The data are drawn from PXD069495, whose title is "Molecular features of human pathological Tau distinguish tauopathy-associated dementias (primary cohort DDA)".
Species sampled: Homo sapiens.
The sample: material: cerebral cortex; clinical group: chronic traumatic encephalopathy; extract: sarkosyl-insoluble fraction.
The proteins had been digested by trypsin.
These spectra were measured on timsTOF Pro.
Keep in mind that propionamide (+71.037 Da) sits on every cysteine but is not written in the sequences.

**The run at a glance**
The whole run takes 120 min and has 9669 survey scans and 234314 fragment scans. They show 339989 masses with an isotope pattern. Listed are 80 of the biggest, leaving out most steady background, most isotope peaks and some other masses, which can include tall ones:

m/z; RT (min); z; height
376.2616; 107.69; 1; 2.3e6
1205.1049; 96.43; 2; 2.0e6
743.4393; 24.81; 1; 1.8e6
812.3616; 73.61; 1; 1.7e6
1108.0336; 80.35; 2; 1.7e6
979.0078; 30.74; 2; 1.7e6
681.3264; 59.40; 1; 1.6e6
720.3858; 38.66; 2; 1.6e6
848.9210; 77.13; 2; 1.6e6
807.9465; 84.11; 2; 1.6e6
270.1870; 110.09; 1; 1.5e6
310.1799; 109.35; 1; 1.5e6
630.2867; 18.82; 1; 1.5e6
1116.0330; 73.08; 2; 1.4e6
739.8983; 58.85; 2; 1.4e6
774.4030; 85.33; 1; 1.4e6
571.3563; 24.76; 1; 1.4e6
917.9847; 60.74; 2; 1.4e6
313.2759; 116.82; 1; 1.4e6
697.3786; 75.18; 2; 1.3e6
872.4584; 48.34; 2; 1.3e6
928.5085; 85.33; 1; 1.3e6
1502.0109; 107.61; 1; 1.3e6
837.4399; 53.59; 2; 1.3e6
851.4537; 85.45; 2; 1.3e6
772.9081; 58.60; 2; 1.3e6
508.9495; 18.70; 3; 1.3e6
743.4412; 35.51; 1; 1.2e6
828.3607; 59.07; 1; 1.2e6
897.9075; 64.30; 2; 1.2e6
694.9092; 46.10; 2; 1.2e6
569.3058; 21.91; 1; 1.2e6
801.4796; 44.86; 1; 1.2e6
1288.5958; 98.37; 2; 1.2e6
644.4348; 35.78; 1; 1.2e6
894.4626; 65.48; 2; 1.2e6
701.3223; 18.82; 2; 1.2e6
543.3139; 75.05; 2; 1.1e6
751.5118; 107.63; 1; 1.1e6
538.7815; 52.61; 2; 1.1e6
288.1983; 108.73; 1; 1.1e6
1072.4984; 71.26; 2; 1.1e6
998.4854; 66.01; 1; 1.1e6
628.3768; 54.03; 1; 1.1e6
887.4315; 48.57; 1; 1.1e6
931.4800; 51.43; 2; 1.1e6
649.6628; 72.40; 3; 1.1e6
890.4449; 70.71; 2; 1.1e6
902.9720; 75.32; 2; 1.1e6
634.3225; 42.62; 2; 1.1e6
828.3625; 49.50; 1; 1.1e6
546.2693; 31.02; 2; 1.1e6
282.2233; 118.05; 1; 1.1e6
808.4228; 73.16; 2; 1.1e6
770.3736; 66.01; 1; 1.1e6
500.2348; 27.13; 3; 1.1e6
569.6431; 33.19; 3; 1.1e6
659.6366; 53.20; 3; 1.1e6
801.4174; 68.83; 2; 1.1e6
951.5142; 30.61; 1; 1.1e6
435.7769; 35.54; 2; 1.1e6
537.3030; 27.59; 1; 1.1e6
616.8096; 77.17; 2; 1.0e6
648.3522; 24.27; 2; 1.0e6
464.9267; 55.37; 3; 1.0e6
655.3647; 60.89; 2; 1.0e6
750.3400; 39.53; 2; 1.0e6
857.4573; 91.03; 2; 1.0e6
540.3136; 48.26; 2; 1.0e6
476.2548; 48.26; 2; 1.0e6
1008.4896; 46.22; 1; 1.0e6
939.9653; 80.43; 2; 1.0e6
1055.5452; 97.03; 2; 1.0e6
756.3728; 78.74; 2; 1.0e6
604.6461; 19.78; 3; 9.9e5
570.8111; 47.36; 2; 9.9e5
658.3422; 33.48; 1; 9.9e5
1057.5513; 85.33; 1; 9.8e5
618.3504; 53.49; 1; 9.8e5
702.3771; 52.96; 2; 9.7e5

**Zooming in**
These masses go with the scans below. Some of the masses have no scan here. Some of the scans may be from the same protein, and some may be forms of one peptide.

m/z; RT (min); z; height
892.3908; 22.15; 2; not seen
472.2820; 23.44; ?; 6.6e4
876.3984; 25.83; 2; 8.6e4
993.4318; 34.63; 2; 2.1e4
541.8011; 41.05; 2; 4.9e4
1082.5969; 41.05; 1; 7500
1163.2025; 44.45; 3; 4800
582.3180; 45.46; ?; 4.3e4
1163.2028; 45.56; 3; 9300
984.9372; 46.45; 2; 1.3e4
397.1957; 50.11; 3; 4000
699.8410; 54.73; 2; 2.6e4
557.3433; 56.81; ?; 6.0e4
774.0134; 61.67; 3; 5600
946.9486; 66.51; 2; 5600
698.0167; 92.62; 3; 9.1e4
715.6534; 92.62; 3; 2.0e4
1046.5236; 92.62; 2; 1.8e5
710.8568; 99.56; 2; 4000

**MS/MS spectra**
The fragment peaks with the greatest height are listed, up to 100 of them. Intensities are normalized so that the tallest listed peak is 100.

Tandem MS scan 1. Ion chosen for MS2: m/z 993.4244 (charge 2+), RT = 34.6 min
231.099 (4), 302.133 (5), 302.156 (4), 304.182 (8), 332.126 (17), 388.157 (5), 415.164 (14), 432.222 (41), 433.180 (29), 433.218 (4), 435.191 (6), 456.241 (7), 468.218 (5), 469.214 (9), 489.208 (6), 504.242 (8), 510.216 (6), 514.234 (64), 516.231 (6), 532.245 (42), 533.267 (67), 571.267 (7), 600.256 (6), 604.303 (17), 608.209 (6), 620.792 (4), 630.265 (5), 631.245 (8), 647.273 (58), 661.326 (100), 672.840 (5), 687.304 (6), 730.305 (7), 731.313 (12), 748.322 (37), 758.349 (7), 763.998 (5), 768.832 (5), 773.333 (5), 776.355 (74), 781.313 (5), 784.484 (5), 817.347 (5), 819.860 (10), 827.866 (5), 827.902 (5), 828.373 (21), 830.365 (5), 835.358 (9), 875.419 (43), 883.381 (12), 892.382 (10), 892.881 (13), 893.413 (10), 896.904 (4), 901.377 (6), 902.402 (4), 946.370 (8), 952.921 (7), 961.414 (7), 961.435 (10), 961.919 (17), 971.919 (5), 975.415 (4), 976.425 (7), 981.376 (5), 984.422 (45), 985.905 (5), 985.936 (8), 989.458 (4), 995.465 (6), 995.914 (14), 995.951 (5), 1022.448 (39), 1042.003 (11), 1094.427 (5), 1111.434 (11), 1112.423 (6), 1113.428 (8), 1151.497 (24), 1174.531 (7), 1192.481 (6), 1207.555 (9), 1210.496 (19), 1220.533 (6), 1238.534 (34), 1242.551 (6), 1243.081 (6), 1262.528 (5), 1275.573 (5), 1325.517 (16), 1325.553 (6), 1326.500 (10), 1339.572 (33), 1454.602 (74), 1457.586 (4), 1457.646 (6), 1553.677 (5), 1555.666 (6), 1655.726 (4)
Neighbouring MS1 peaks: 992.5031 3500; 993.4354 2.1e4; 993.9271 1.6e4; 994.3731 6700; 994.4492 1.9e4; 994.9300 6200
Ions assigned:
| m/z | ion |
|---|---|
| 231.099 | internal-ET |
| 302.133 | internal-AET |
| 332.126 | b3 |
| 415.164 | b4-H2O |
| 432.222 | y3 |
| 433.180 | b4 |
| 514.234 | b5-H2O |
| 532.245 | b5 |
| 533.267 | y4 |
| 604.303 | y5 |
| 647.273 | b6 |
| 661.326 | y6 |
| 730.305 | b7-H2O |
| 748.322 | b7 |
| 758.349 | y7-H2O |
| 768.832 | y14-NH3++ |
| 776.355 | y7 |
| 817.347 | b8-H2O |
| 827.866 | y15++ |
| 835.358 | b8 |
| 875.419 | y8 |
| 883.381 | y16-H2O++ |
| 892.382 | y16++ |
| 892.881 | y16++ isotope |
| 946.370 | b9-H2O |
| 984.422 | prec-H2O++ |
| 1022.448 | y9 |
| 1111.434 | b10 |
| 1151.497 | y10 |
| 1174.531 | y11-CH4SO |
| 1192.481 | b11-H2O |
| 1210.496 | b11 |
| 1220.533 | y11-H2O |
| 1238.534 | y11 |
| 1275.573 | y12-CH4SO |
| 1325.517 | b12 |
| 1339.572 | y12 |
| 1454.602 | y13 |
| 1553.677 | y14 |
Assignment: MAETVDTSEM[Oxidation]VN[Deamidated]GATEQR (99%)
Protein: Spectrin beta chain, non-erythrocytic 1 (SPTBN1, Q01082)

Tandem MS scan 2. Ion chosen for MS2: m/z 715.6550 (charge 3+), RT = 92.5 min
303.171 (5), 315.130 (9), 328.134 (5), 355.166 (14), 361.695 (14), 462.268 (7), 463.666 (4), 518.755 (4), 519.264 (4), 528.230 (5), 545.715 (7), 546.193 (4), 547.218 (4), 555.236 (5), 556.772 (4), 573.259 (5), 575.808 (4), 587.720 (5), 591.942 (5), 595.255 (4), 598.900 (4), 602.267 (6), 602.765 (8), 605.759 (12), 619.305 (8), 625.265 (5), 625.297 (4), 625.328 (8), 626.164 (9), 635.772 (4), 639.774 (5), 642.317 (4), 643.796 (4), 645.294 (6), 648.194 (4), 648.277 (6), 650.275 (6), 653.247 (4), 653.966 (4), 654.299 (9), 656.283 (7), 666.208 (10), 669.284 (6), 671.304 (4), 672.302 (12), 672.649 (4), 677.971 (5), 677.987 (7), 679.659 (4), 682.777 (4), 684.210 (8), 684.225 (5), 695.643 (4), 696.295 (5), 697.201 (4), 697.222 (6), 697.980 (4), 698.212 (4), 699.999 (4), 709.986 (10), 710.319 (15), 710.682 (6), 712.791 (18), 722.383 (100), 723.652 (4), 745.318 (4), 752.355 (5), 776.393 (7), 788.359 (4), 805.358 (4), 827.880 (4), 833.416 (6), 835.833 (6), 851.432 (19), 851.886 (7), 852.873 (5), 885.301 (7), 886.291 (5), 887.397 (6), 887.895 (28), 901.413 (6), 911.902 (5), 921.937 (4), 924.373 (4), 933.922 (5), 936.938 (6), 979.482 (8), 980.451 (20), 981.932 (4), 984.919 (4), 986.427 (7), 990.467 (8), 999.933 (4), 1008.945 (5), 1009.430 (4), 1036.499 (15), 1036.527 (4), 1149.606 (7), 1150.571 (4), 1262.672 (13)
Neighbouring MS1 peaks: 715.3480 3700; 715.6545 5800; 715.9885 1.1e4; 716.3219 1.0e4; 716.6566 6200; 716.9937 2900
Ions assigned:
| m/z | ion |
|---|---|
| 315.130 | internal-GQE |
| 361.695 | y6++ |
| 462.268 | y4 |
| 518.755 | y9++ |
| 625.328 | y5 |
| 626.164 | b6 |
| 697.201 | b7 |
| 709.986 | prec-NH3+++ |
| 710.319 | prec-NH3+++ isotope |
| 722.383 | y6 |
| 833.416 | y7-H2O |
| 851.432 | y7 |
| 979.482 | y8 |
| 1036.499 | y9 |
| 1149.606 | y10 |
| 1262.672 | y11 |
Assignment: DASVAEAWLLGQEPYLSSR with an iron(III) ion in place of three protons (+52.911 Da) (unlocalised) (90%)
Protein: Spectrin beta chain, non-erythrocytic 1 (SPTBN1, Q01082)

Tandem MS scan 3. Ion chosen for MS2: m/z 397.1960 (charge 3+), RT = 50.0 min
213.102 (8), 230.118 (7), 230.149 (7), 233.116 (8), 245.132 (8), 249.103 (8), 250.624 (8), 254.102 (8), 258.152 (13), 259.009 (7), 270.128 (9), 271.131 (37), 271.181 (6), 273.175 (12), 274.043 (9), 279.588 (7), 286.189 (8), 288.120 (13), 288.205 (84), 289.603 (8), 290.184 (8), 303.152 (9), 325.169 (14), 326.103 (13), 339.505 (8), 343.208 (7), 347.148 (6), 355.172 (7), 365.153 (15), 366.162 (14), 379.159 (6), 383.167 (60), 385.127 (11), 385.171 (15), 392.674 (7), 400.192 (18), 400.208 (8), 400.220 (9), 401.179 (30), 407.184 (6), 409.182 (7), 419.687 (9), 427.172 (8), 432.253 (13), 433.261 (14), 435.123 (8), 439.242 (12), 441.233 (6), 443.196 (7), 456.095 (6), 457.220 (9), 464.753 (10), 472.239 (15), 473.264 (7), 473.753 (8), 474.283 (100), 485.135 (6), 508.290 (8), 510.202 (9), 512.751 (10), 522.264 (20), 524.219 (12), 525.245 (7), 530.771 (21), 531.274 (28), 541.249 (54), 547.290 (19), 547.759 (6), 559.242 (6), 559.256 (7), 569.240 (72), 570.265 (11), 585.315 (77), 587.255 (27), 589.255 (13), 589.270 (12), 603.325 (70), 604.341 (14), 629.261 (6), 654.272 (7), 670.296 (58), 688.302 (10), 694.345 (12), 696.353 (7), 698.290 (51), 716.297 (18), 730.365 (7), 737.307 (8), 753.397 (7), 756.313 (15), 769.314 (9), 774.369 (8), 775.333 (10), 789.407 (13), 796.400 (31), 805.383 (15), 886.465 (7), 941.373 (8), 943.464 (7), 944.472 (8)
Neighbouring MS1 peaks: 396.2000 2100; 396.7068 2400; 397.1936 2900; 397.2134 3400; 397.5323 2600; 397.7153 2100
Ions assigned:
| m/z | ion |
|---|---|
| 271.181 | y2-NH3 |
| 288.205 | y2 |
| 383.167 | b3-H2O |
| 401.179 | b3 |
| 473.264 | y6++ |
| 474.283 | y3 |
| 522.264 | y7-NH3++ |
| 530.771 | y7++ |
| 569.240 | b4-H2O |
| 585.315 | y4-H2O |
| 587.255 | b4 |
| 603.325 | y4 |
| 688.302 | a5 |
| 698.290 | b5-H2O |
| 716.297 | b5 |
| 789.407 | y5 |
Assignment: EDRWEWLR (99%)
Protein: Spectrin beta chain, non-erythrocytic 1 (SPTBN1, Q01082)

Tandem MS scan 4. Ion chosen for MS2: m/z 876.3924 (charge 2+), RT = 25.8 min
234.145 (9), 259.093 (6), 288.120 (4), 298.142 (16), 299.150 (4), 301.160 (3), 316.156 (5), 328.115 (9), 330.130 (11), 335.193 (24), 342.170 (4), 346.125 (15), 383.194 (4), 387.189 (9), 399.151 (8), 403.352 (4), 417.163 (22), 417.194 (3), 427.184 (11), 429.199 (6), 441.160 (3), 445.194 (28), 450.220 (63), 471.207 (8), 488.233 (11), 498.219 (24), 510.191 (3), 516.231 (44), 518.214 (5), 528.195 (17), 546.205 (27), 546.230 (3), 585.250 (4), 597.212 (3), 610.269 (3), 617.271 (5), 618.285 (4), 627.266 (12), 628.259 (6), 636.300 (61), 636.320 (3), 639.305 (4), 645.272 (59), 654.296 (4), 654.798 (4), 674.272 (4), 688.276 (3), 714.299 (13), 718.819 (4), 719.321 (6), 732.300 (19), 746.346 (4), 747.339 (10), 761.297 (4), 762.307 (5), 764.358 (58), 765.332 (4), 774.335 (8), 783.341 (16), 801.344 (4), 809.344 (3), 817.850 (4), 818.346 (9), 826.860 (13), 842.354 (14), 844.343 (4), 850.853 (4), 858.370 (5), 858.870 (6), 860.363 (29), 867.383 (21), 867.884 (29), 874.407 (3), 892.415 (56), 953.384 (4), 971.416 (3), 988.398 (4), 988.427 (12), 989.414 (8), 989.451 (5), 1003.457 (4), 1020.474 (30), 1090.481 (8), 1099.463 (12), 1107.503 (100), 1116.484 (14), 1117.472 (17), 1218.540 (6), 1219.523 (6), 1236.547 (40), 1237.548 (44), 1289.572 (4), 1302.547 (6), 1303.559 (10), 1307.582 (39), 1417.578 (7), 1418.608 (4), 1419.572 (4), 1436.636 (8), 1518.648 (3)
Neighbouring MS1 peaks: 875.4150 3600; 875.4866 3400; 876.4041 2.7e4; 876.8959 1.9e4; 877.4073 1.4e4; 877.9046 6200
Ions assigned:
| m/z | ion |
|---|---|
| 234.145 | y2 |
| 259.093 | internal-EE |
| 288.120 | internal-AES |
| 298.142 | b3-H2O |
| 316.156 | b3 |
| 328.115 | internal-SEE-H2O |
| 330.130 | internal-EEA |
| 335.193 | y3 |
| 346.125 | internal-SEE |
| 417.163 | internal-SEEA |
| 427.184 | b4-H2O |
| 445.194 | b4 |
| 450.220 | y4 |
| 488.233 | a5 |
| 498.219 | b5-H2O |
| 516.231 | b5 |
| 610.269 | y10-NH3++ |
| 618.285 | y5-H2O |
| 627.266 | b6-H2O |
| 636.300 | y5 |
| 645.272 | b6 |
| 654.296 | y11++ |
| 654.798 | y11++ isotope |
| 714.299 | b7-H2O |
| 718.819 | y12++ |
| 719.321 | y12++ isotope |
| 732.300 | b7 |
| 746.346 | y6-H2O |
| 747.339 | y6-NH3 |
| 764.358 | y6 |
| 774.335 | y13-H2O++ |
| 783.341 | y13++ |
| 817.850 | y14-H2O++ |
| 818.346 | y14-NH3++ |
| 826.860 | y14++ |
| 842.354 | b8-H2O |
| 860.363 | b8 |
| 867.383 | prec-H2O++ |
| 867.884 | prec-NH3++ |
| 874.407 | y7-H2O |
| 892.415 | y7 |
| 988.427 | b9 |
| 1003.457 | y8-NH3 |
| 1020.474 | y8 |
| 1090.481 | y9-NH3 |
| 1099.463 | b10-NH3 |
| 1107.503 | y9 |
| 1116.484 | b10 |
| 1218.540 | y10-H2O |
| 1219.523 | y10-NH3 |
| 1236.547 | y10 |
| 1237.548 | y10 isotope |
| 1289.572 | y11-H2O |
| 1302.547 | b11 |
| 1303.559 | b11 isotope |
| 1307.582 | y11 |
| 1417.578 | b12 |
| 1418.608 | y12-H2O |
| 1436.636 | y12 |
| 1518.648 | b13 |
Assignment: VSEEAESQQQWDTSK (99%)
Protein: Spectrin beta chain, non-erythrocytic 1 (SPTBN1, Q01082)

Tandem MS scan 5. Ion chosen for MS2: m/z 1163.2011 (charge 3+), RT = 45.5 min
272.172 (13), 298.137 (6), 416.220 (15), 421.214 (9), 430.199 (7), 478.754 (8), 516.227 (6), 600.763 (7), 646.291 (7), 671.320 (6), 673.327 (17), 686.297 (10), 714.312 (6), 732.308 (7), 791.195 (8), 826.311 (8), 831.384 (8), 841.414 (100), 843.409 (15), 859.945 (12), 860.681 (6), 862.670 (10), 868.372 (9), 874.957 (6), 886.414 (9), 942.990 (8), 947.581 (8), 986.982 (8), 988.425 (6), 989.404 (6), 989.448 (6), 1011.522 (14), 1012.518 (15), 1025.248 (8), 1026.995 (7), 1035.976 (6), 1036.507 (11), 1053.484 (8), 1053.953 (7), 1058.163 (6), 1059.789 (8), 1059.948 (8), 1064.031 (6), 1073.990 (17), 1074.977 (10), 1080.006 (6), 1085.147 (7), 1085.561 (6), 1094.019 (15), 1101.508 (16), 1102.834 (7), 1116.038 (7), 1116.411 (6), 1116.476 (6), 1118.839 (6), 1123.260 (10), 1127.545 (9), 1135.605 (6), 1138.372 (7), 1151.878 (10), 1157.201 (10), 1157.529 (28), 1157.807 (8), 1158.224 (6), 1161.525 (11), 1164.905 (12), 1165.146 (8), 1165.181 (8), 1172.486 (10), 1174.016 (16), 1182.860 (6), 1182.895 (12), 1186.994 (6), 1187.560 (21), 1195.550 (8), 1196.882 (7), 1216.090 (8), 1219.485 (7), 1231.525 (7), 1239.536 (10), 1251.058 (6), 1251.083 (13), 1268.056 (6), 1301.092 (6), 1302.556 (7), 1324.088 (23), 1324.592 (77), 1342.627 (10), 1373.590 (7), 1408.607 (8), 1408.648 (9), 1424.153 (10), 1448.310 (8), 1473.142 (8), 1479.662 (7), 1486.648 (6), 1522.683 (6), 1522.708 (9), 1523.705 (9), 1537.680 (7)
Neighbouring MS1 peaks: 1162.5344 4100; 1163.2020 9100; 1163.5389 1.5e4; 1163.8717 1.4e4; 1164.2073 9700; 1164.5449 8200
Against scan 4, this peptide measures about 1735.81 Da heavier. The peaks in common include that scan's b5, b7, b9, b10 and b11.
Ions assigned:
| m/z | ion |
|---|---|
| 272.172 | y2 |
| 298.137 | b3-H2O |
| 416.220 | y4 |
| 421.214 | y8++ |
| 516.227 | b5 |
| 671.320 | y13++ |
| 673.327 | y6 |
| 732.308 | b7 |
| 841.414 | y8 |
| 988.425 | b9 |
| 1011.522 | y10 |
| 1012.518 | y10 isotope |
| 1026.995 | y20-H2O++ |
| 1073.990 | b19++ |
| 1116.476 | b10 |
| 1157.201 | prec-H2O+++ |
| 1157.529 | prec-NH3+++ |
| 1302.556 | b11 |
| 1324.088 | b24++ |
| 1324.592 | y13-NH3 |
Assignment: VSEEAESQQQWDTSKGEQVSQN[Deamidated]GLPAEQGSPR (85%)
Protein: Spectrin beta chain, non-erythrocytic 1 (SPTBN1, Q01082)

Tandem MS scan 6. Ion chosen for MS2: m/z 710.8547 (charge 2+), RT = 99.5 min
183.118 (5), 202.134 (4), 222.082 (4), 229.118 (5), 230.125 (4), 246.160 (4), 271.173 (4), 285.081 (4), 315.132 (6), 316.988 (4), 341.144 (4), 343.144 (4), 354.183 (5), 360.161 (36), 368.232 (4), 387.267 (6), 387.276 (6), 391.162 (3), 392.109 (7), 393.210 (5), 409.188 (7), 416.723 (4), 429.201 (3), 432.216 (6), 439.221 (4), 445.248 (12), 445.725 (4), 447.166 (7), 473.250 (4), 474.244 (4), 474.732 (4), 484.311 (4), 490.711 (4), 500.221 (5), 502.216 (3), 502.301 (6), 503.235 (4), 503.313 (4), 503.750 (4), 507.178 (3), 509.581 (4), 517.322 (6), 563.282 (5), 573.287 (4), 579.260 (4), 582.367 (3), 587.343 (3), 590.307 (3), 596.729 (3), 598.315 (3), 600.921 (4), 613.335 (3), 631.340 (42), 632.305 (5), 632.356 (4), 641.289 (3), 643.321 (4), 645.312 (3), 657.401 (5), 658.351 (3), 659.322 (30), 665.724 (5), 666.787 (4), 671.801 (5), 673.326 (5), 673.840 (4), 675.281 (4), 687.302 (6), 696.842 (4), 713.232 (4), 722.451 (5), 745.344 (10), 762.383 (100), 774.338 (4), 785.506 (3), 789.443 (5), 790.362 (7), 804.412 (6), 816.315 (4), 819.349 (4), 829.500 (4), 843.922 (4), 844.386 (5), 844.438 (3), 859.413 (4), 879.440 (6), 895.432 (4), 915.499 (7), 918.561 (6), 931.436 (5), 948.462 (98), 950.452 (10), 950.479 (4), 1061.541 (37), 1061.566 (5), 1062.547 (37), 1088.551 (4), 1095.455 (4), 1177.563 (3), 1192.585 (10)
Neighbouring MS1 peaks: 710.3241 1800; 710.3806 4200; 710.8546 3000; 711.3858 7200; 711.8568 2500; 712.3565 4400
Ions assigned:
| m/z | ion |
|---|---|
| 229.118 | b2 |
| 271.173 | y2-NH3 |
| 360.161 | b3 |
| 387.267 | y3 |
| 445.248 | a4 |
| 447.166 | internal-WME |
| 473.250 | b4 |
| 474.732 | y7++ |
| 502.301 | y4 |
| 613.335 | y5-H2O |
| 631.340 | y5 |
| 659.322 | b5 |
| 745.344 | y6-NH3 |
| 762.383 | y6 |
| 790.362 | b6 |
| 931.436 | y7-NH3 |
| 948.462 | y7 |
| 1061.541 | y8 |
| 1062.547 | y8 isotope |
| 1192.585 | y9 |
Assignment: DLMLWMEDVIR (99%)
Protein: Spectrin beta chain, non-erythrocytic 1 (SPTBN1, Q01082)

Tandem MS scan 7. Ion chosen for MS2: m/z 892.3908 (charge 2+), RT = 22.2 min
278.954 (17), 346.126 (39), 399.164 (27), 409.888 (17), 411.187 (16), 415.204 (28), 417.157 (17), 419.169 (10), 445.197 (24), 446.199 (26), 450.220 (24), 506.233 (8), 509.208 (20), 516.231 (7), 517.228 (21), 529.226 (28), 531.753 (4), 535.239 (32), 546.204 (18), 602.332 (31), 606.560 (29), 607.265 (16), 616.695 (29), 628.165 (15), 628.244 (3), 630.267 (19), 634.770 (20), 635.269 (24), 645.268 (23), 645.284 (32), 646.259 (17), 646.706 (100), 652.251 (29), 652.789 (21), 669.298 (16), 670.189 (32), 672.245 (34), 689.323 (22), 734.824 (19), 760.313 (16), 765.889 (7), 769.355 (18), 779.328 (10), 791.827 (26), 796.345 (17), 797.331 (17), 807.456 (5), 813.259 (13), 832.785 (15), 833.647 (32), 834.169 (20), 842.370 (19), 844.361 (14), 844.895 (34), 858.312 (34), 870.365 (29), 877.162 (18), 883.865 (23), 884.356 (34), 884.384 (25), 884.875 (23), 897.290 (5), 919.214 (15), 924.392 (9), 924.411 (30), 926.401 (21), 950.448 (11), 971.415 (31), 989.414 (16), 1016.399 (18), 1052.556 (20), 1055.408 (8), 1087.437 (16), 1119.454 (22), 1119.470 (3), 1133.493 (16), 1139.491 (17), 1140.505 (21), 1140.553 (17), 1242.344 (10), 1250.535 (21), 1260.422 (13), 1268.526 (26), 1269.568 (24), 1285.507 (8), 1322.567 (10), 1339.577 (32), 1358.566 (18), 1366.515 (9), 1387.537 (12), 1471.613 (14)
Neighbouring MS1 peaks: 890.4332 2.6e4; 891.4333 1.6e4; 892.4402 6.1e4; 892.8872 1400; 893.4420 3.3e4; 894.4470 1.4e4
Against scan 4, this peptide measures about 32.00 Da heavier. The peaks in common include scan 4's b4, b5, b6 and y4. Shifted by that mass: scan 4's y6 to 796.345, y7 to 924.411, y9 to 1139.491, y10 to 1268.526, y11 to 1339.577.
Ions assigned:
| m/z | ion |
|---|---|
| 445.197 | b4 |
| 450.220 | y4 |
| 516.231 | b5 |
| 634.770 | y10++ |
| 635.269 | y10++ isotope |
| 645.268 | b6 |
| 734.824 | y12++ |
| 779.328 | y6-NH3 |
| 796.345 | y6 |
| 883.865 | prec-NH3++ |
| 924.411 | y7 |
| 971.415 | b9-NH3 |
| 1139.491 | y9 |
| 1250.535 | y10-H2O |
| 1268.526 | y10 |
| 1322.567 | y11-NH3 |
| 1339.577 | y11 |
Assignment: VSEEAESQQQW[Dioxidation]DTSK (85%)
Protein: Spectrin beta chain, non-erythrocytic 1 (SPTBN1, Q01082)

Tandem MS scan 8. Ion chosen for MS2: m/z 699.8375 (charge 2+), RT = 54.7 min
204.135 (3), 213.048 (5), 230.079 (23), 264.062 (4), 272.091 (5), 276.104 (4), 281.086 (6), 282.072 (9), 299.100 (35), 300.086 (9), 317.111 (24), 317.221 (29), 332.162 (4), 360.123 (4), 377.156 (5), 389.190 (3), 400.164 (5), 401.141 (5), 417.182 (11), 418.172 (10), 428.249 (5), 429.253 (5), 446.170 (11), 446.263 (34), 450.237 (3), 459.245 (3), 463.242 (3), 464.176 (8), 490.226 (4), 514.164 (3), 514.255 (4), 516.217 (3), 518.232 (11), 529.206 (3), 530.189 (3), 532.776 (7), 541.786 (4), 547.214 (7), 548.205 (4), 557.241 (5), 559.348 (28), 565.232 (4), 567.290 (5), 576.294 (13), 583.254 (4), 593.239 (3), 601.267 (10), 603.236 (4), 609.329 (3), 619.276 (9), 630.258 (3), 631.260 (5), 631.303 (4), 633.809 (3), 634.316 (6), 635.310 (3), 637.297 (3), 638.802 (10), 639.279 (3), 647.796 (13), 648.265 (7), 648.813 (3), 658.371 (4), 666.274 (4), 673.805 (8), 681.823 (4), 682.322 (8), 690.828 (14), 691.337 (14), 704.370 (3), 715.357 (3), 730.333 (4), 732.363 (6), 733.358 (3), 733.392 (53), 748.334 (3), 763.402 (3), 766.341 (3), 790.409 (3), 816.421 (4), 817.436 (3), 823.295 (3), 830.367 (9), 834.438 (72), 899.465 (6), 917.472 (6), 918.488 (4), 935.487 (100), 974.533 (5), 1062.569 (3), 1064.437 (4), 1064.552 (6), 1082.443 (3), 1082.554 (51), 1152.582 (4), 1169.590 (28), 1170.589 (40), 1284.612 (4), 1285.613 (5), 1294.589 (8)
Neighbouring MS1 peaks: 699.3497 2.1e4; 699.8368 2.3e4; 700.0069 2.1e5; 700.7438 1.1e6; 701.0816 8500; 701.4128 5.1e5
Ions assigned:
| m/z | ion |
|---|---|
| 204.135 | y2 |
| 213.048 | b2-NH3 |
| 230.079 | b2 |
| 276.104 | internal-TC |
| 299.100 | b3-H2O |
| 300.086 | b3-NH3 |
| 317.111 | b3 |
| 317.221 | y3 |
| 417.182 | internal-CIE |
| 428.249 | y4-H2O |
| 446.170 | b4-H2O |
| 446.263 | y4 |
| 459.245 | y8-H2O++ |
| 464.176 | b4 |
| 518.232 | internal-TCIE |
| 532.776 | y9-H2O++ |
| 541.786 | y9++ |
| 547.214 | b5-H2O |
| 548.205 | b5-NH3 |
| 559.348 | y5 |
| 565.232 | b5 |
| 576.294 | y10-H2O++ |
| 633.809 | y11-H2O++ |
| 648.265 | b6-H2O |
| 666.274 | b6 |
| 690.828 | prec-H2O++ |
| 733.392 | y6 |
| 816.421 | y7-H2O |
| 823.295 | b7-NH3 |
| 834.438 | y7 |
| 917.472 | y8-H2O |
| 935.487 | y8 |
| 1064.437 | b9-H2O |
| 1064.552 | y9-H2O |
| 1082.443 | b9 |
| 1082.554 | y9 |
| 1152.582 | y10-NH3 |
| 1169.590 | y10 |
| 1170.589 | y10 isotope |
| 1284.612 | y11 |
| 1285.613 | y11 isotope |
Assignment: NDSFTTCIELGK (99%)
Protein: Spectrin beta chain, non-erythrocytic 1 (SPTBN1, Q01082)

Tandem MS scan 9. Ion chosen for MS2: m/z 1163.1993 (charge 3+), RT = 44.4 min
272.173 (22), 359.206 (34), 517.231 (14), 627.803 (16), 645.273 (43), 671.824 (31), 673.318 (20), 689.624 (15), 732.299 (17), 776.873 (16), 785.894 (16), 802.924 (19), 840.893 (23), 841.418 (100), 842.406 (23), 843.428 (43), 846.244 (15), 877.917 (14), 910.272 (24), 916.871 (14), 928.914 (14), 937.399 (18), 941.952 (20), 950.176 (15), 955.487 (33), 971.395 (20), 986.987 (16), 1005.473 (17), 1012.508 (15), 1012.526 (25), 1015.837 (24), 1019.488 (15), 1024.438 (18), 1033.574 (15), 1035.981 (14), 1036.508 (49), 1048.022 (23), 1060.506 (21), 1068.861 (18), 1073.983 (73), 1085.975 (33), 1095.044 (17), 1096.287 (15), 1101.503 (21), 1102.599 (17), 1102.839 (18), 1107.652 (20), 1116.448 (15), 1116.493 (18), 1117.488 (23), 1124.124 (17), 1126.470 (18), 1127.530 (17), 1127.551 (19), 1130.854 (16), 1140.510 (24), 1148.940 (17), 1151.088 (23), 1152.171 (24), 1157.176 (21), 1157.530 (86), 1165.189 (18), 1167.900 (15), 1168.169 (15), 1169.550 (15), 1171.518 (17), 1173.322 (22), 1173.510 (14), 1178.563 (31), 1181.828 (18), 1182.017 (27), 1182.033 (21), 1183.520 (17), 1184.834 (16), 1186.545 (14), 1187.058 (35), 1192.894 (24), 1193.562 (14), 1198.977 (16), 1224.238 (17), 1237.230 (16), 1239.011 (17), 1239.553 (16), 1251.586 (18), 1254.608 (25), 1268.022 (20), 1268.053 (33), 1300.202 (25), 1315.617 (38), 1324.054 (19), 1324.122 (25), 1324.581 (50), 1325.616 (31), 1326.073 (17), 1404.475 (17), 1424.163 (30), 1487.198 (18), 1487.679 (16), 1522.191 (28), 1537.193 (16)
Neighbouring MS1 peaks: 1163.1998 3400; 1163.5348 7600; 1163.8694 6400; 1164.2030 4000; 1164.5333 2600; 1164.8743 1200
Ions assigned:
| m/z | ion |
|---|---|
| 272.173 | y2 |
| 359.206 | y3 |
| 627.803 | y12++ |
| 645.273 | b6 |
| 673.318 | y6 |
| 732.299 | b7 |
| 840.893 | y16-NH3++ |
| 841.418 | y8 |
| 877.917 | y17++ |
| 941.952 | y18++ |
| 971.395 | b9-NH3 |
| 1024.438 | b18++ |
| 1073.983 | b19++ |
| 1116.493 | b10 |
| 1117.488 | b20++ |
| 1157.176 | prec-H2O+++ |
| 1157.530 | prec-NH3+++ |
| 1186.545 | y22++ |
| 1254.608 | y12 |
| 1522.191 | y28++ |
Assignment: VSEEAESQQQWDTSKGEQVSQN[Deamidated]GLPAEQGSPR (45%); alternatively VSEEAESQQQWDTSKGEQVSQNGLPAEQ[Deamidated]GSPR (5%)
Positional isomers that this scan does not fully resolve.
Protein: Spectrin beta chain, non-erythrocytic 1 (SPTBN1, Q01082), if the peptide is right

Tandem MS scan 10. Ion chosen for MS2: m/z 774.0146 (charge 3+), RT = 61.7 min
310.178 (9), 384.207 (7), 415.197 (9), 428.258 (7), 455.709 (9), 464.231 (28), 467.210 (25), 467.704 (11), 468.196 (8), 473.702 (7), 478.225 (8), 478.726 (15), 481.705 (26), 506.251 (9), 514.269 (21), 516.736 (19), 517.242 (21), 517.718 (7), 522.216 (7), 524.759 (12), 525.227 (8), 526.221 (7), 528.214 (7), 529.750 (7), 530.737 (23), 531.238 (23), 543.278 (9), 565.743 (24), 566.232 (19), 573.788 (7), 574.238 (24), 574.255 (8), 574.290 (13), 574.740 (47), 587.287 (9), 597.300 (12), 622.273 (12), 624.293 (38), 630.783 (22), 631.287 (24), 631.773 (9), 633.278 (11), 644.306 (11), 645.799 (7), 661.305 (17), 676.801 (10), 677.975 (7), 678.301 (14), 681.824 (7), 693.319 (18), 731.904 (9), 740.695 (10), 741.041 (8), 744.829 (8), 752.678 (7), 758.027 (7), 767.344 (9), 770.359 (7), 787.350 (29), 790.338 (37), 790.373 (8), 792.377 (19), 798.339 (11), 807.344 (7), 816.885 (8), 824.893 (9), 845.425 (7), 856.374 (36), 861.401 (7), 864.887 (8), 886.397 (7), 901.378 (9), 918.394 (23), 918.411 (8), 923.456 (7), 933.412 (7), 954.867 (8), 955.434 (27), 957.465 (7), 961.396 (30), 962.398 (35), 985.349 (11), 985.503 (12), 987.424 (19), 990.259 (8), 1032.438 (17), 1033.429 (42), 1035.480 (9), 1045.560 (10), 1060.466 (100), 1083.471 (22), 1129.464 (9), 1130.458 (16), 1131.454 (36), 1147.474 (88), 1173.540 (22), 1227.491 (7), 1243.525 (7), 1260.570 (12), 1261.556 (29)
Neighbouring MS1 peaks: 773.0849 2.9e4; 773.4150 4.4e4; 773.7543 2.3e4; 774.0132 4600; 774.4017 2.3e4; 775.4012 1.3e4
Ions assigned:
| m/z | ion |
|---|---|
| 310.178 | y2 |
| 514.269 | y4 |
| 522.216 | b8-NH3++ |
| 525.227 | b4 |
| 530.737 | b8++ |
| 531.238 | b8++ isotope |
| 574.238 | y9++ |
| 587.287 | b9++ |
| 622.273 | y10-NH3++ |
| 624.293 | b5 |
| 630.783 | y10++ |
| 631.287 | y10++ isotope |
| 644.306 | b10++ |
| 661.305 | y5 |
| 752.678 | prec-CH4SO+++ |
| 767.344 | y12++ |
| 787.350 | b6 |
| 790.338 | y6 |
| 901.378 | y7-NH3 |
| 918.411 | y7 |
| 933.412 | a7 |
| 955.434 | y15++ |
| 961.396 | b7 |
| 962.398 | b7 isotope |
| 1033.429 | y8 |
| 1060.466 | b8 |
| 1129.464 | y9-H2O |
| 1130.458 | y9-NH3 |
| 1147.474 | y9 |
| 1173.540 | b9 |
| 1243.525 | y10-NH3 |
| 1260.570 | y10 |
Assignment: SWHNVYCVINN[Deamidated]QEM[Oxidation]GFYK (90%); alternatively SWHNVYCVIN[Deamidated]NQEM[Oxidation]GFYK (5%)
Positional isomers that this scan does not fully resolve.
Protein: Spectrin beta chain, non-erythrocytic 1 (SPTBN1, Q01082)

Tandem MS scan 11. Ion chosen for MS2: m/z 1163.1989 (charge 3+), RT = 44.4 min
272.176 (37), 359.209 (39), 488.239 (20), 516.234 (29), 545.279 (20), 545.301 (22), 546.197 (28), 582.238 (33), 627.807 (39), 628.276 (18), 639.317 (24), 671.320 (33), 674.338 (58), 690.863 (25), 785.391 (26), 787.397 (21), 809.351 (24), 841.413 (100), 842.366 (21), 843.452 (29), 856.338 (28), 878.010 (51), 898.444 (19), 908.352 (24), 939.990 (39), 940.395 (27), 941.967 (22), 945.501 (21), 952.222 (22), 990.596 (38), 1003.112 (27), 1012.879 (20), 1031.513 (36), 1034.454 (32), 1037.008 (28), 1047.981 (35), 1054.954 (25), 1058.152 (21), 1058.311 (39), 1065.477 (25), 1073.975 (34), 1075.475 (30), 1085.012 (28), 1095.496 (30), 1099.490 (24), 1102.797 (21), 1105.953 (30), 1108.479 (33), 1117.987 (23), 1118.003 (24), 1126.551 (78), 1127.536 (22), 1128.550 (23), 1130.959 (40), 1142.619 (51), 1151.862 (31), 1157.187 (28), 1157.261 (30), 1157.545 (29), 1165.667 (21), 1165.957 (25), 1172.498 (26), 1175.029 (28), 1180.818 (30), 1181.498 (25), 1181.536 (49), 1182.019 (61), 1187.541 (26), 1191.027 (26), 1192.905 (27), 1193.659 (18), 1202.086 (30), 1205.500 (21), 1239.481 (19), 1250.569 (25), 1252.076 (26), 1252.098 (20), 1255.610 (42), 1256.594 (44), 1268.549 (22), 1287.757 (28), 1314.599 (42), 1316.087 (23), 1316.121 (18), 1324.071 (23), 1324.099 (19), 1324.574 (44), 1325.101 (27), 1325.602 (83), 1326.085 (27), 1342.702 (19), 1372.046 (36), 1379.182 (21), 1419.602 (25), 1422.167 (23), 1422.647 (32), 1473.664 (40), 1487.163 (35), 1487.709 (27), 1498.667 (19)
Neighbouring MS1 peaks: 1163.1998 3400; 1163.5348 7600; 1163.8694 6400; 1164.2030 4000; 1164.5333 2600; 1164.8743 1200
The same precursor as scan 5. Recurring here: scan 5's b5, b19++, b24++, y2, y8 and y13++.
Ions assigned:
| m/z | ion |
|---|---|
| 272.176 | y2 |
| 359.209 | y3 |
| 488.239 | a5 |
| 516.234 | b5 |
| 627.807 | y12++ |
| 671.320 | y13++ |
| 841.413 | y8 |
| 842.366 | b8-H2O |
| 941.967 | y18++ |
| 1058.152 | y29+++ |
| 1065.477 | b19-NH3++ |
| 1073.975 | b19++ |
| 1085.012 | y21-NH3++ |
| 1108.479 | b20-H2O++ |
| 1126.551 | y11 |
| 1157.187 | prec-H2O+++ |
| 1157.545 | prec-NH3+++ |
| 1172.498 | b21-H2O++ |
| 1181.536 | b21++ |
| 1250.569 | y23++ |
| 1314.599 | y24++ |
| 1324.099 | b24++ |
| 1422.167 | y26++ |
Assignment: VSEEAESQQQWDTSKGEQVSQN[Deamidated]GLPAEQGSPR (50%)
Protein: Spectrin beta chain, non-erythrocytic 1 (SPTBN1, Q01082), if the peptide is right

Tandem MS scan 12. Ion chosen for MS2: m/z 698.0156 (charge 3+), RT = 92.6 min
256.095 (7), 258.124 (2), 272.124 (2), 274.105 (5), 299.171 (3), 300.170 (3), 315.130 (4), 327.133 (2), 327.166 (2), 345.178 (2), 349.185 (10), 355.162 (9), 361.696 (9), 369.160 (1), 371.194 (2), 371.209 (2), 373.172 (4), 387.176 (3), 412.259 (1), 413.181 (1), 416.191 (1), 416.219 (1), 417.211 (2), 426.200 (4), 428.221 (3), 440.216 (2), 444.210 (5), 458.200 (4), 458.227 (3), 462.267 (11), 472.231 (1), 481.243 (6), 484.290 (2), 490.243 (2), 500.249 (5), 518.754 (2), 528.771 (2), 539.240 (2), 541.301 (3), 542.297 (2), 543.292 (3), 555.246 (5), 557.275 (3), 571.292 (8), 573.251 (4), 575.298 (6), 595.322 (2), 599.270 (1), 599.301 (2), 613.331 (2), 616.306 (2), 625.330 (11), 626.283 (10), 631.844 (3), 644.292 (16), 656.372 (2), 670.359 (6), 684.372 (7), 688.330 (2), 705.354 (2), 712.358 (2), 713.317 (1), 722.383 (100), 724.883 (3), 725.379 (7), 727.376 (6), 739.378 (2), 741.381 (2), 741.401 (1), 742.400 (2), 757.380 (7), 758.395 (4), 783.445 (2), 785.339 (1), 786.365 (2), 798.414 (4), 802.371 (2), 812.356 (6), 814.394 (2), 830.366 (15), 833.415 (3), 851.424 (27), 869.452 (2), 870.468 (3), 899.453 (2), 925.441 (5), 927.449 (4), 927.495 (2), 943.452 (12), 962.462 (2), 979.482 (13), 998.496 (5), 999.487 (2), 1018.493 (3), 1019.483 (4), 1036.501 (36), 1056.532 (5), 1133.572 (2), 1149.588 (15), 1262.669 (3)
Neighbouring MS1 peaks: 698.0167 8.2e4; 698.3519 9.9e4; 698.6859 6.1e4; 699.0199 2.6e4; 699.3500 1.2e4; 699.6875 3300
Compared with scan 2, this peptide measures about 52.92 Da lighter. Shared peaks include that scan's y6, y6++, y7, y8, y9, y9++, y10 and y11. Shifted by that mass: that scan's b6 to 573.251, b7 to 644.292.
Ions assigned:
| m/z | ion |
|---|---|
| 256.095 | b3-H2O |
| 258.124 | internal-AW |
| 272.124 | internal-AEA |
| 274.105 | b3 |
| 299.171 | internal-LGQ |
| 300.170 | internal-WL |
| 315.130 | internal-GQE |
| 345.178 | a4 |
| 349.185 | y3 |
| 355.162 | b4-H2O |
| 361.696 | y6++ |
| 371.194 | internal-VAEA |
| 371.209 | internal-AWL |
| 373.172 | b4 |
| 417.211 | y7-H2O++ |
| 426.200 | b5-H2O |
| 444.210 | b5 |
| 458.200 | internal-AEAW |
| 462.267 | y4 |
| 481.243 | y8-H2O++ |
| 484.290 | internal-AWLL |
| 490.243 | y8++ |
| 500.249 | internal-EAWL |
| 518.754 | y9++ |
| 555.246 | b6-H2O |
| 573.251 | b6 |
| 575.298 | y10++ |
| 625.330 | y5 |
| 626.283 | b7-H2O |
| 631.844 | y11++ |
| 644.292 | b7 |
| 705.354 | y6-NH3 |
| 722.383 | y6 |
| 724.883 | y12++ |
| 802.371 | a8 |
| 812.356 | b8-H2O |
| 830.366 | b8 |
| 833.415 | y7-H2O |
| 851.424 | y7 |
| 925.441 | b9-H2O |
| 943.452 | b9 |
| 962.462 | y8-NH3 |
| 979.482 | y8 |
| 1018.493 | y9-H2O |
| 1019.483 | y9-NH3 |
| 1036.501 | y9 |
| 1056.532 | b10 |
| 1149.588 | y10 |
| 1262.669 | y11 |
Assignment: DASVAEAWLLGQEPYLSSR (99%)
Protein: Spectrin beta chain, non-erythrocytic 1 (SPTBN1, Q01082)

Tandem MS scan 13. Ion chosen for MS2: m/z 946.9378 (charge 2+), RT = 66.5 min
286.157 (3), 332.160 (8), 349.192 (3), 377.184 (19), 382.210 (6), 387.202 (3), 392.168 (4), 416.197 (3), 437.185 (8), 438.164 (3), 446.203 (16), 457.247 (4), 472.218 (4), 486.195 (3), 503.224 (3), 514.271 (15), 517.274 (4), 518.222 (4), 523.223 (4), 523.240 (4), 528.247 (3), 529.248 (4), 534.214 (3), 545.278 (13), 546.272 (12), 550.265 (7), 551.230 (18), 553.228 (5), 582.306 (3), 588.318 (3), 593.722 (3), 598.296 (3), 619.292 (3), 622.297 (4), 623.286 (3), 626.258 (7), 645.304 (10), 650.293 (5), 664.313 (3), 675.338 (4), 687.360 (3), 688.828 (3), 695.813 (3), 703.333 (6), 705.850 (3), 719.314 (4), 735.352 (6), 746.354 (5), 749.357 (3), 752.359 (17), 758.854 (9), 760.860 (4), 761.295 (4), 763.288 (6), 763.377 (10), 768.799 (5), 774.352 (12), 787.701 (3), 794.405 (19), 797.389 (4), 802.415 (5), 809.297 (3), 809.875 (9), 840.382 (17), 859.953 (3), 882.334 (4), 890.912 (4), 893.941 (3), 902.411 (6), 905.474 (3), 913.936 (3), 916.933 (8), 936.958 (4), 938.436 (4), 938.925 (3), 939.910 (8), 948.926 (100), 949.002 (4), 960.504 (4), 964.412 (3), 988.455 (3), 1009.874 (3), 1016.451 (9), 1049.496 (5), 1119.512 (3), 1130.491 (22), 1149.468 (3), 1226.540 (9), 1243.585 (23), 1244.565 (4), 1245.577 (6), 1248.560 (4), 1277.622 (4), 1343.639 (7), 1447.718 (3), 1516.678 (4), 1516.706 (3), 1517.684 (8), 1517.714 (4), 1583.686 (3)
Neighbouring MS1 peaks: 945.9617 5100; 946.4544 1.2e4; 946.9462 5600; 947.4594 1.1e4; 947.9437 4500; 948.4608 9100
Ions assigned:
| m/z | ion |
|---|---|
| 349.192 | a3 |
| 377.184 | b3 |
| 437.185 | internal-VYC |
| 457.247 | y3 |
| 486.195 | internal-NNQE |
| 514.271 | y4 |
| 551.230 | b4 |
| 622.297 | y10++ |
| 645.304 | y5 |
| 650.293 | b5 |
| 746.354 | b6-NH3 |
| 758.854 | y12++ |
| 763.377 | b6 |
| 774.352 | y6 |
| 840.382 | y13++ |
| 902.411 | y7 |
| 938.436 | prec-NH3++ |
| 1016.451 | y8 |
| 1119.512 | b9 |
| 1130.491 | y9 |
| 1226.540 | y10-NH3 |
| 1243.585 | y10 |
| 1248.560 | b10 |
| 1516.706 | y12 |
| 1517.714 | y12 isotope |
| 1583.686 | b13 |
Assignment: NVYCVINNQEMGFYK (99%)
Protein: Spectrin beta chain, non-erythrocytic 1 (SPTBN1, Q01082)

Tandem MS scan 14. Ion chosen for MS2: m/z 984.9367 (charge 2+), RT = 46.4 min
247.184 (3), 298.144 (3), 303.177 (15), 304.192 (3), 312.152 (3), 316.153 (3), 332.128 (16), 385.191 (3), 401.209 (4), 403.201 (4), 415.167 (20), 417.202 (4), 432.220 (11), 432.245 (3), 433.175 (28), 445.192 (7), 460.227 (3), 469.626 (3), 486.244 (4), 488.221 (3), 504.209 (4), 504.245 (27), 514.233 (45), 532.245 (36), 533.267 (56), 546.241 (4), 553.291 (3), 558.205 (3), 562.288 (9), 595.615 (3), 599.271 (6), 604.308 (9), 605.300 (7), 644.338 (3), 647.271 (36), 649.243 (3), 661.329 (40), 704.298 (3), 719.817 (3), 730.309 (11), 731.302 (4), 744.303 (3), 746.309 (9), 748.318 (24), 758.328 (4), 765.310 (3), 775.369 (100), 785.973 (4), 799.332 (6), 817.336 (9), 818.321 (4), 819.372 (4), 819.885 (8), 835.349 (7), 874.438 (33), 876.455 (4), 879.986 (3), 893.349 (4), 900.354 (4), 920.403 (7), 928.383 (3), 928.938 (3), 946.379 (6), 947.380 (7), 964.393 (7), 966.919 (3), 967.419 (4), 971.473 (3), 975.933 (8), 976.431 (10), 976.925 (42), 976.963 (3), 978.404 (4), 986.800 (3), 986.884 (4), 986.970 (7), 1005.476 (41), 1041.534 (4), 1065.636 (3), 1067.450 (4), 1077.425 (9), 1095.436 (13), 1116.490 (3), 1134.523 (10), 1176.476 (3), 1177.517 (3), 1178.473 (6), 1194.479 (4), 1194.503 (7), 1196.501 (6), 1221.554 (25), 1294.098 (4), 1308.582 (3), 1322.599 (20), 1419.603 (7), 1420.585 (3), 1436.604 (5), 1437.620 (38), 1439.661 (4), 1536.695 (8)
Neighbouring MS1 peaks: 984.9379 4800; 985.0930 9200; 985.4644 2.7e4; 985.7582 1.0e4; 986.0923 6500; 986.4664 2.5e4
Relative to scan 1, the neutral mass is about 16.98 Da lighter. Recurring here: that scan's b5, b6, b7, b8, y3, y4, y5 and y6. Shifted by that mass: that scan's y9 to 1005.476, y10 to 1134.523, y11 to 1221.554, y12 to 1322.599, y13 to 1437.620.
Ions assigned:
| m/z | ion |
|---|---|
| 303.177 | y2 |
| 316.153 | internal-TVD |
| 332.128 | b3 |
| 415.167 | b4-H2O |
| 432.220 | y3 |
| 433.175 | b4 |
| 445.192 | internal-ETVD |
| 504.245 | a5 |
| 514.233 | b5-H2O |
| 532.245 | b5 |
| 533.267 | y4 |
| 604.308 | y5 |
| 647.271 | b6 |
| 661.329 | y6 |
| 730.309 | b7-H2O |
| 748.318 | b7 |
| 775.369 | y7 |
| 817.336 | b8-H2O |
| 819.372 | y15++ |
| 835.349 | b8 |
| 874.438 | y8 |
| 946.379 | b9-H2O |
| 947.380 | b9-H2O isotope |
| 964.393 | b9 |
| 975.933 | prec-H2O++ |
| 976.431 | prec-NH3++ |
| 1005.476 | y9 |
| 1077.425 | b10-H2O |
| 1095.436 | b10 |
| 1134.523 | y10 |
| 1194.503 | b11 |
| 1221.554 | y11 |
| 1322.599 | y12 |
| 1436.604 | b14 |
| 1437.620 | y13 |
| 1536.695 | y14 |
Assignment: MAETVDTSEMVNGATEQR (99%)
Protein: Spectrin beta chain, non-erythrocytic 1 (SPTBN1, Q01082)

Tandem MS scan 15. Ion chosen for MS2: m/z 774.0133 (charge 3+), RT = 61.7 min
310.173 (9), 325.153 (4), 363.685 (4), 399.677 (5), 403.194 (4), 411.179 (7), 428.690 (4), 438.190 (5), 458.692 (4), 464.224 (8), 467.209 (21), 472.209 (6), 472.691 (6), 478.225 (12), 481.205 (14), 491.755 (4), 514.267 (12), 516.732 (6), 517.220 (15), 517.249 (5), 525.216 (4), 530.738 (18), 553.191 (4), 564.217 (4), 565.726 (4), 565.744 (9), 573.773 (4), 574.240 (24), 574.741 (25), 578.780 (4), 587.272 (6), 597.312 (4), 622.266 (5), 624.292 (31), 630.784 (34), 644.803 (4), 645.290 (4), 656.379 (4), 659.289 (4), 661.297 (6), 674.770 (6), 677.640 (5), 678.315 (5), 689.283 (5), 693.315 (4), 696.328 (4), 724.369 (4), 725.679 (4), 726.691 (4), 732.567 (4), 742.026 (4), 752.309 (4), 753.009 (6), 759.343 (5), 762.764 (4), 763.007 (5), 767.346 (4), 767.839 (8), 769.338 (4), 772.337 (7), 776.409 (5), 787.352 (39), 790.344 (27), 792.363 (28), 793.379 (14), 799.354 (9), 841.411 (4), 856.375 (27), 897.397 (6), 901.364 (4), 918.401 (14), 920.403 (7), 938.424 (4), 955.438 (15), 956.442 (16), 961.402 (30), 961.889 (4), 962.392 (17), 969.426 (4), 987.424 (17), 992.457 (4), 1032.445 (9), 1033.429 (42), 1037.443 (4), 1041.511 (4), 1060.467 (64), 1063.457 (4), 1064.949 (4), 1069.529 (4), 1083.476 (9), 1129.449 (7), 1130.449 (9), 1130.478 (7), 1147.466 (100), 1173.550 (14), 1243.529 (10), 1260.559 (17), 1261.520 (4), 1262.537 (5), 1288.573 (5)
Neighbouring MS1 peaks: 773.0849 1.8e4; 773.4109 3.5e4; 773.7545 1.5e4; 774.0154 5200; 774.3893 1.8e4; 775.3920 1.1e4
The same precursor as scan 10 and at about the same time. Shared peaks include that scan's y7, y8, y9, y9++, y10, y10++, y12++ and y15++.
Ions assigned:
| m/z | ion |
|---|---|
| 310.173 | y2 |
| 411.179 | b3 |
| 438.190 | internal-WHN |
| 472.691 | b7-NH3++ |
| 481.205 | b7++ |
| 514.267 | y4 |
| 517.220 | y8++ |
| 525.216 | b4 |
| 530.738 | b8++ |
| 565.726 | y9-NH3++ |
| 574.240 | y9++ |
| 574.741 | y9++ isotope |
| 587.272 | b9++ |
| 622.266 | y10-NH3++ |
| 624.292 | b5 |
| 630.784 | y10++ |
| 661.297 | y5 |
| 767.346 | y12++ |
| 769.338 | b6-H2O |
| 772.337 | y6-H2O |
| 787.352 | b6 |
| 790.344 | y6 |
| 901.364 | y7-NH3 |
| 918.401 | y7 |
| 955.438 | y15++ |
| 961.402 | b7 |
| 969.426 | y8-CH4SO |
| 1033.429 | y8 |
| 1060.467 | b8 |
| 1083.476 | y9-CH4SO |
| 1129.449 | y9-H2O |
| 1130.449 | y9-NH3 |
| 1147.466 | y9 |
| 1173.550 | b9 |
| 1243.529 | y10-NH3 |
| 1260.559 | y10 |
Assignment: SWHNVYCVINN[Deamidated]QEM[Oxidation]GFYK (65%); alternatively SWHNVYCVIN[Deamidated]NQEM[Oxidation]GFYK (35%)
Positional isomers that this scan does not fully resolve.
Protein: Spectrin beta chain, non-erythrocytic 1 (SPTBN1, Q01082)

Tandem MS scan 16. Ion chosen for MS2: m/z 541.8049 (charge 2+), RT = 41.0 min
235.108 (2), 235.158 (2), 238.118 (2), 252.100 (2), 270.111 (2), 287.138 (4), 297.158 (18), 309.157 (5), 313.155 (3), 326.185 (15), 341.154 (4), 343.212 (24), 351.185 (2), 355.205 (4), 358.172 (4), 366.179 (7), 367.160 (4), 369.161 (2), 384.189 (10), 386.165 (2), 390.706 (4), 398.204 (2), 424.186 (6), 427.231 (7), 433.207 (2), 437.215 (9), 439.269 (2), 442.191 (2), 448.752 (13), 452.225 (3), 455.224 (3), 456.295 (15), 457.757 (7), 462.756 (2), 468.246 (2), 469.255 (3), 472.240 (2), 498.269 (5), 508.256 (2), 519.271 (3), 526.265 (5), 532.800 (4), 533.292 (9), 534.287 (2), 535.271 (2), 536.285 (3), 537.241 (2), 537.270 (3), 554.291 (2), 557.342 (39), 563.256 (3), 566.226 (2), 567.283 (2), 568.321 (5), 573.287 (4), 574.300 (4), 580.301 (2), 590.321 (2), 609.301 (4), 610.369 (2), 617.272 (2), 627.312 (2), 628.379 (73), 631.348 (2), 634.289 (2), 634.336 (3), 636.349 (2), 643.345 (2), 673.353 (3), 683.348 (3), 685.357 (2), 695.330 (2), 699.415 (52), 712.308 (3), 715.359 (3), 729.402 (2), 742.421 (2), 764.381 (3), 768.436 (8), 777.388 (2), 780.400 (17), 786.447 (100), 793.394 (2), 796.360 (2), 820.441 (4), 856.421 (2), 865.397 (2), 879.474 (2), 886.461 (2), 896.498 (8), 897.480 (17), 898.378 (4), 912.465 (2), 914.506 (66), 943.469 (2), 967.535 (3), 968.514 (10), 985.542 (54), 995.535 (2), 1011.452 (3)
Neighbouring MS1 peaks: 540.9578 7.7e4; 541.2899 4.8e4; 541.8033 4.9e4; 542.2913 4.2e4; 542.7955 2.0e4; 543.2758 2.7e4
Ions assigned:
| m/z | ion |
|---|---|
| 297.158 | b3 |
| 326.185 | y3-NH3 |
| 343.212 | y3 |
| 358.172 | internal-AQSA |
| 366.179 | b4-H2O |
| 367.160 | b4-NH3 |
| 384.189 | b4 |
| 427.231 | a5 |
| 437.215 | b5-H2O |
| 439.269 | y4-NH3 |
| 448.752 | y9-H2O++ |
| 455.224 | b5 |
| 456.295 | y4 |
| 457.757 | y9++ |
| 498.269 | a6 |
| 508.256 | b6-H2O |
| 526.265 | b6 |
| 532.800 | prec-H2O++ |
| 533.292 | prec-NH3++ |
| 557.342 | y5 |
| 609.301 | b7-H2O |
| 610.369 | y6-H2O |
| 627.312 | b7 |
| 628.379 | y6 |
| 699.415 | y7 |
| 768.436 | y8-H2O |
| 786.447 | y8 |
| 896.498 | y9-H2O |
| 897.480 | y9-NH3 |
| 914.506 | y9 |
| 967.535 | y10-H2O |
| 968.514 | y10-NH3 |
| 985.542 | y10 |
Assignment: PAQSAATLPAR (99%)
Protein: Spectrin beta chain, non-erythrocytic 1 (SPTBN1, Q01082)

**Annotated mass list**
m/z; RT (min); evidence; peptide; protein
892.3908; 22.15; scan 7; VSEEAESQQQW[Dioxidation]DTSK; SPTBN1
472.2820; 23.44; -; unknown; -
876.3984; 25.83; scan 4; VSEEAESQQQWDTSK; SPTBN1
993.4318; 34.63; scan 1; MAETVDTSEM[Oxidation]VN[Deamidated]GATEQR; SPTBN1
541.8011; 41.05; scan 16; PAQSAATLPAR; SPTBN1
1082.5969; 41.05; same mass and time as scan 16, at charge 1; PAQSAATLPAR; SPTBN1
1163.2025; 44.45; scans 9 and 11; VSEEAESQQQWDTSKGEQVSQN[Deamidated]GLPAEQGSPR (uncertain); SPTBN1, if the peptide is right
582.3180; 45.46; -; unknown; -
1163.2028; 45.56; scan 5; VSEEAESQQQWDTSKGEQVSQN[Deamidated]GLPAEQGSPR; SPTBN1
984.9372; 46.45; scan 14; MAETVDTSEMVNGATEQR; SPTBN1
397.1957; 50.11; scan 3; EDRWEWLR; SPTBN1
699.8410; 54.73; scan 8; NDSFTTCIELGK; SPTBN1
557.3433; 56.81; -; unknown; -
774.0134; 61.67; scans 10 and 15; SWHNVYCVINN[Deamidated]QEM[Oxidation]GFYK (site uncertain); SPTBN1
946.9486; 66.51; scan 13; NVYCVINNQEMGFYK; SPTBN1
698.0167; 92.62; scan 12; DASVAEAWLLGQEPYLSSR; SPTBN1
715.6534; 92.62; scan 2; DASVAEAWLLGQEPYLSSR with an iron(III) ion in place of three protons (+52.911 Da); the site is not settled; SPTBN1
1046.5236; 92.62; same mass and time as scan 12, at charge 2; DASVAEAWLLGQEPYLSSR; SPTBN1
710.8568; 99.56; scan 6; DLMLWMEDVIR; SPTBN1

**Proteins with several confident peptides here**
- Scans 1, 2, 3, 4, 5, 6, 7, 8, 10, 12, 13, 14, 15 and 16: 10 peptides of Spectrin beta chain, non-erythrocytic 1 (SPTBN1, Q01082). These scans cover residues 1922-1932, 1964-1975, 2007-2014, 2025-2043, 2109-2158, 2181-2191 and 2221-2238 of its 2364 residues. Scans 9 and 11 may belong here too.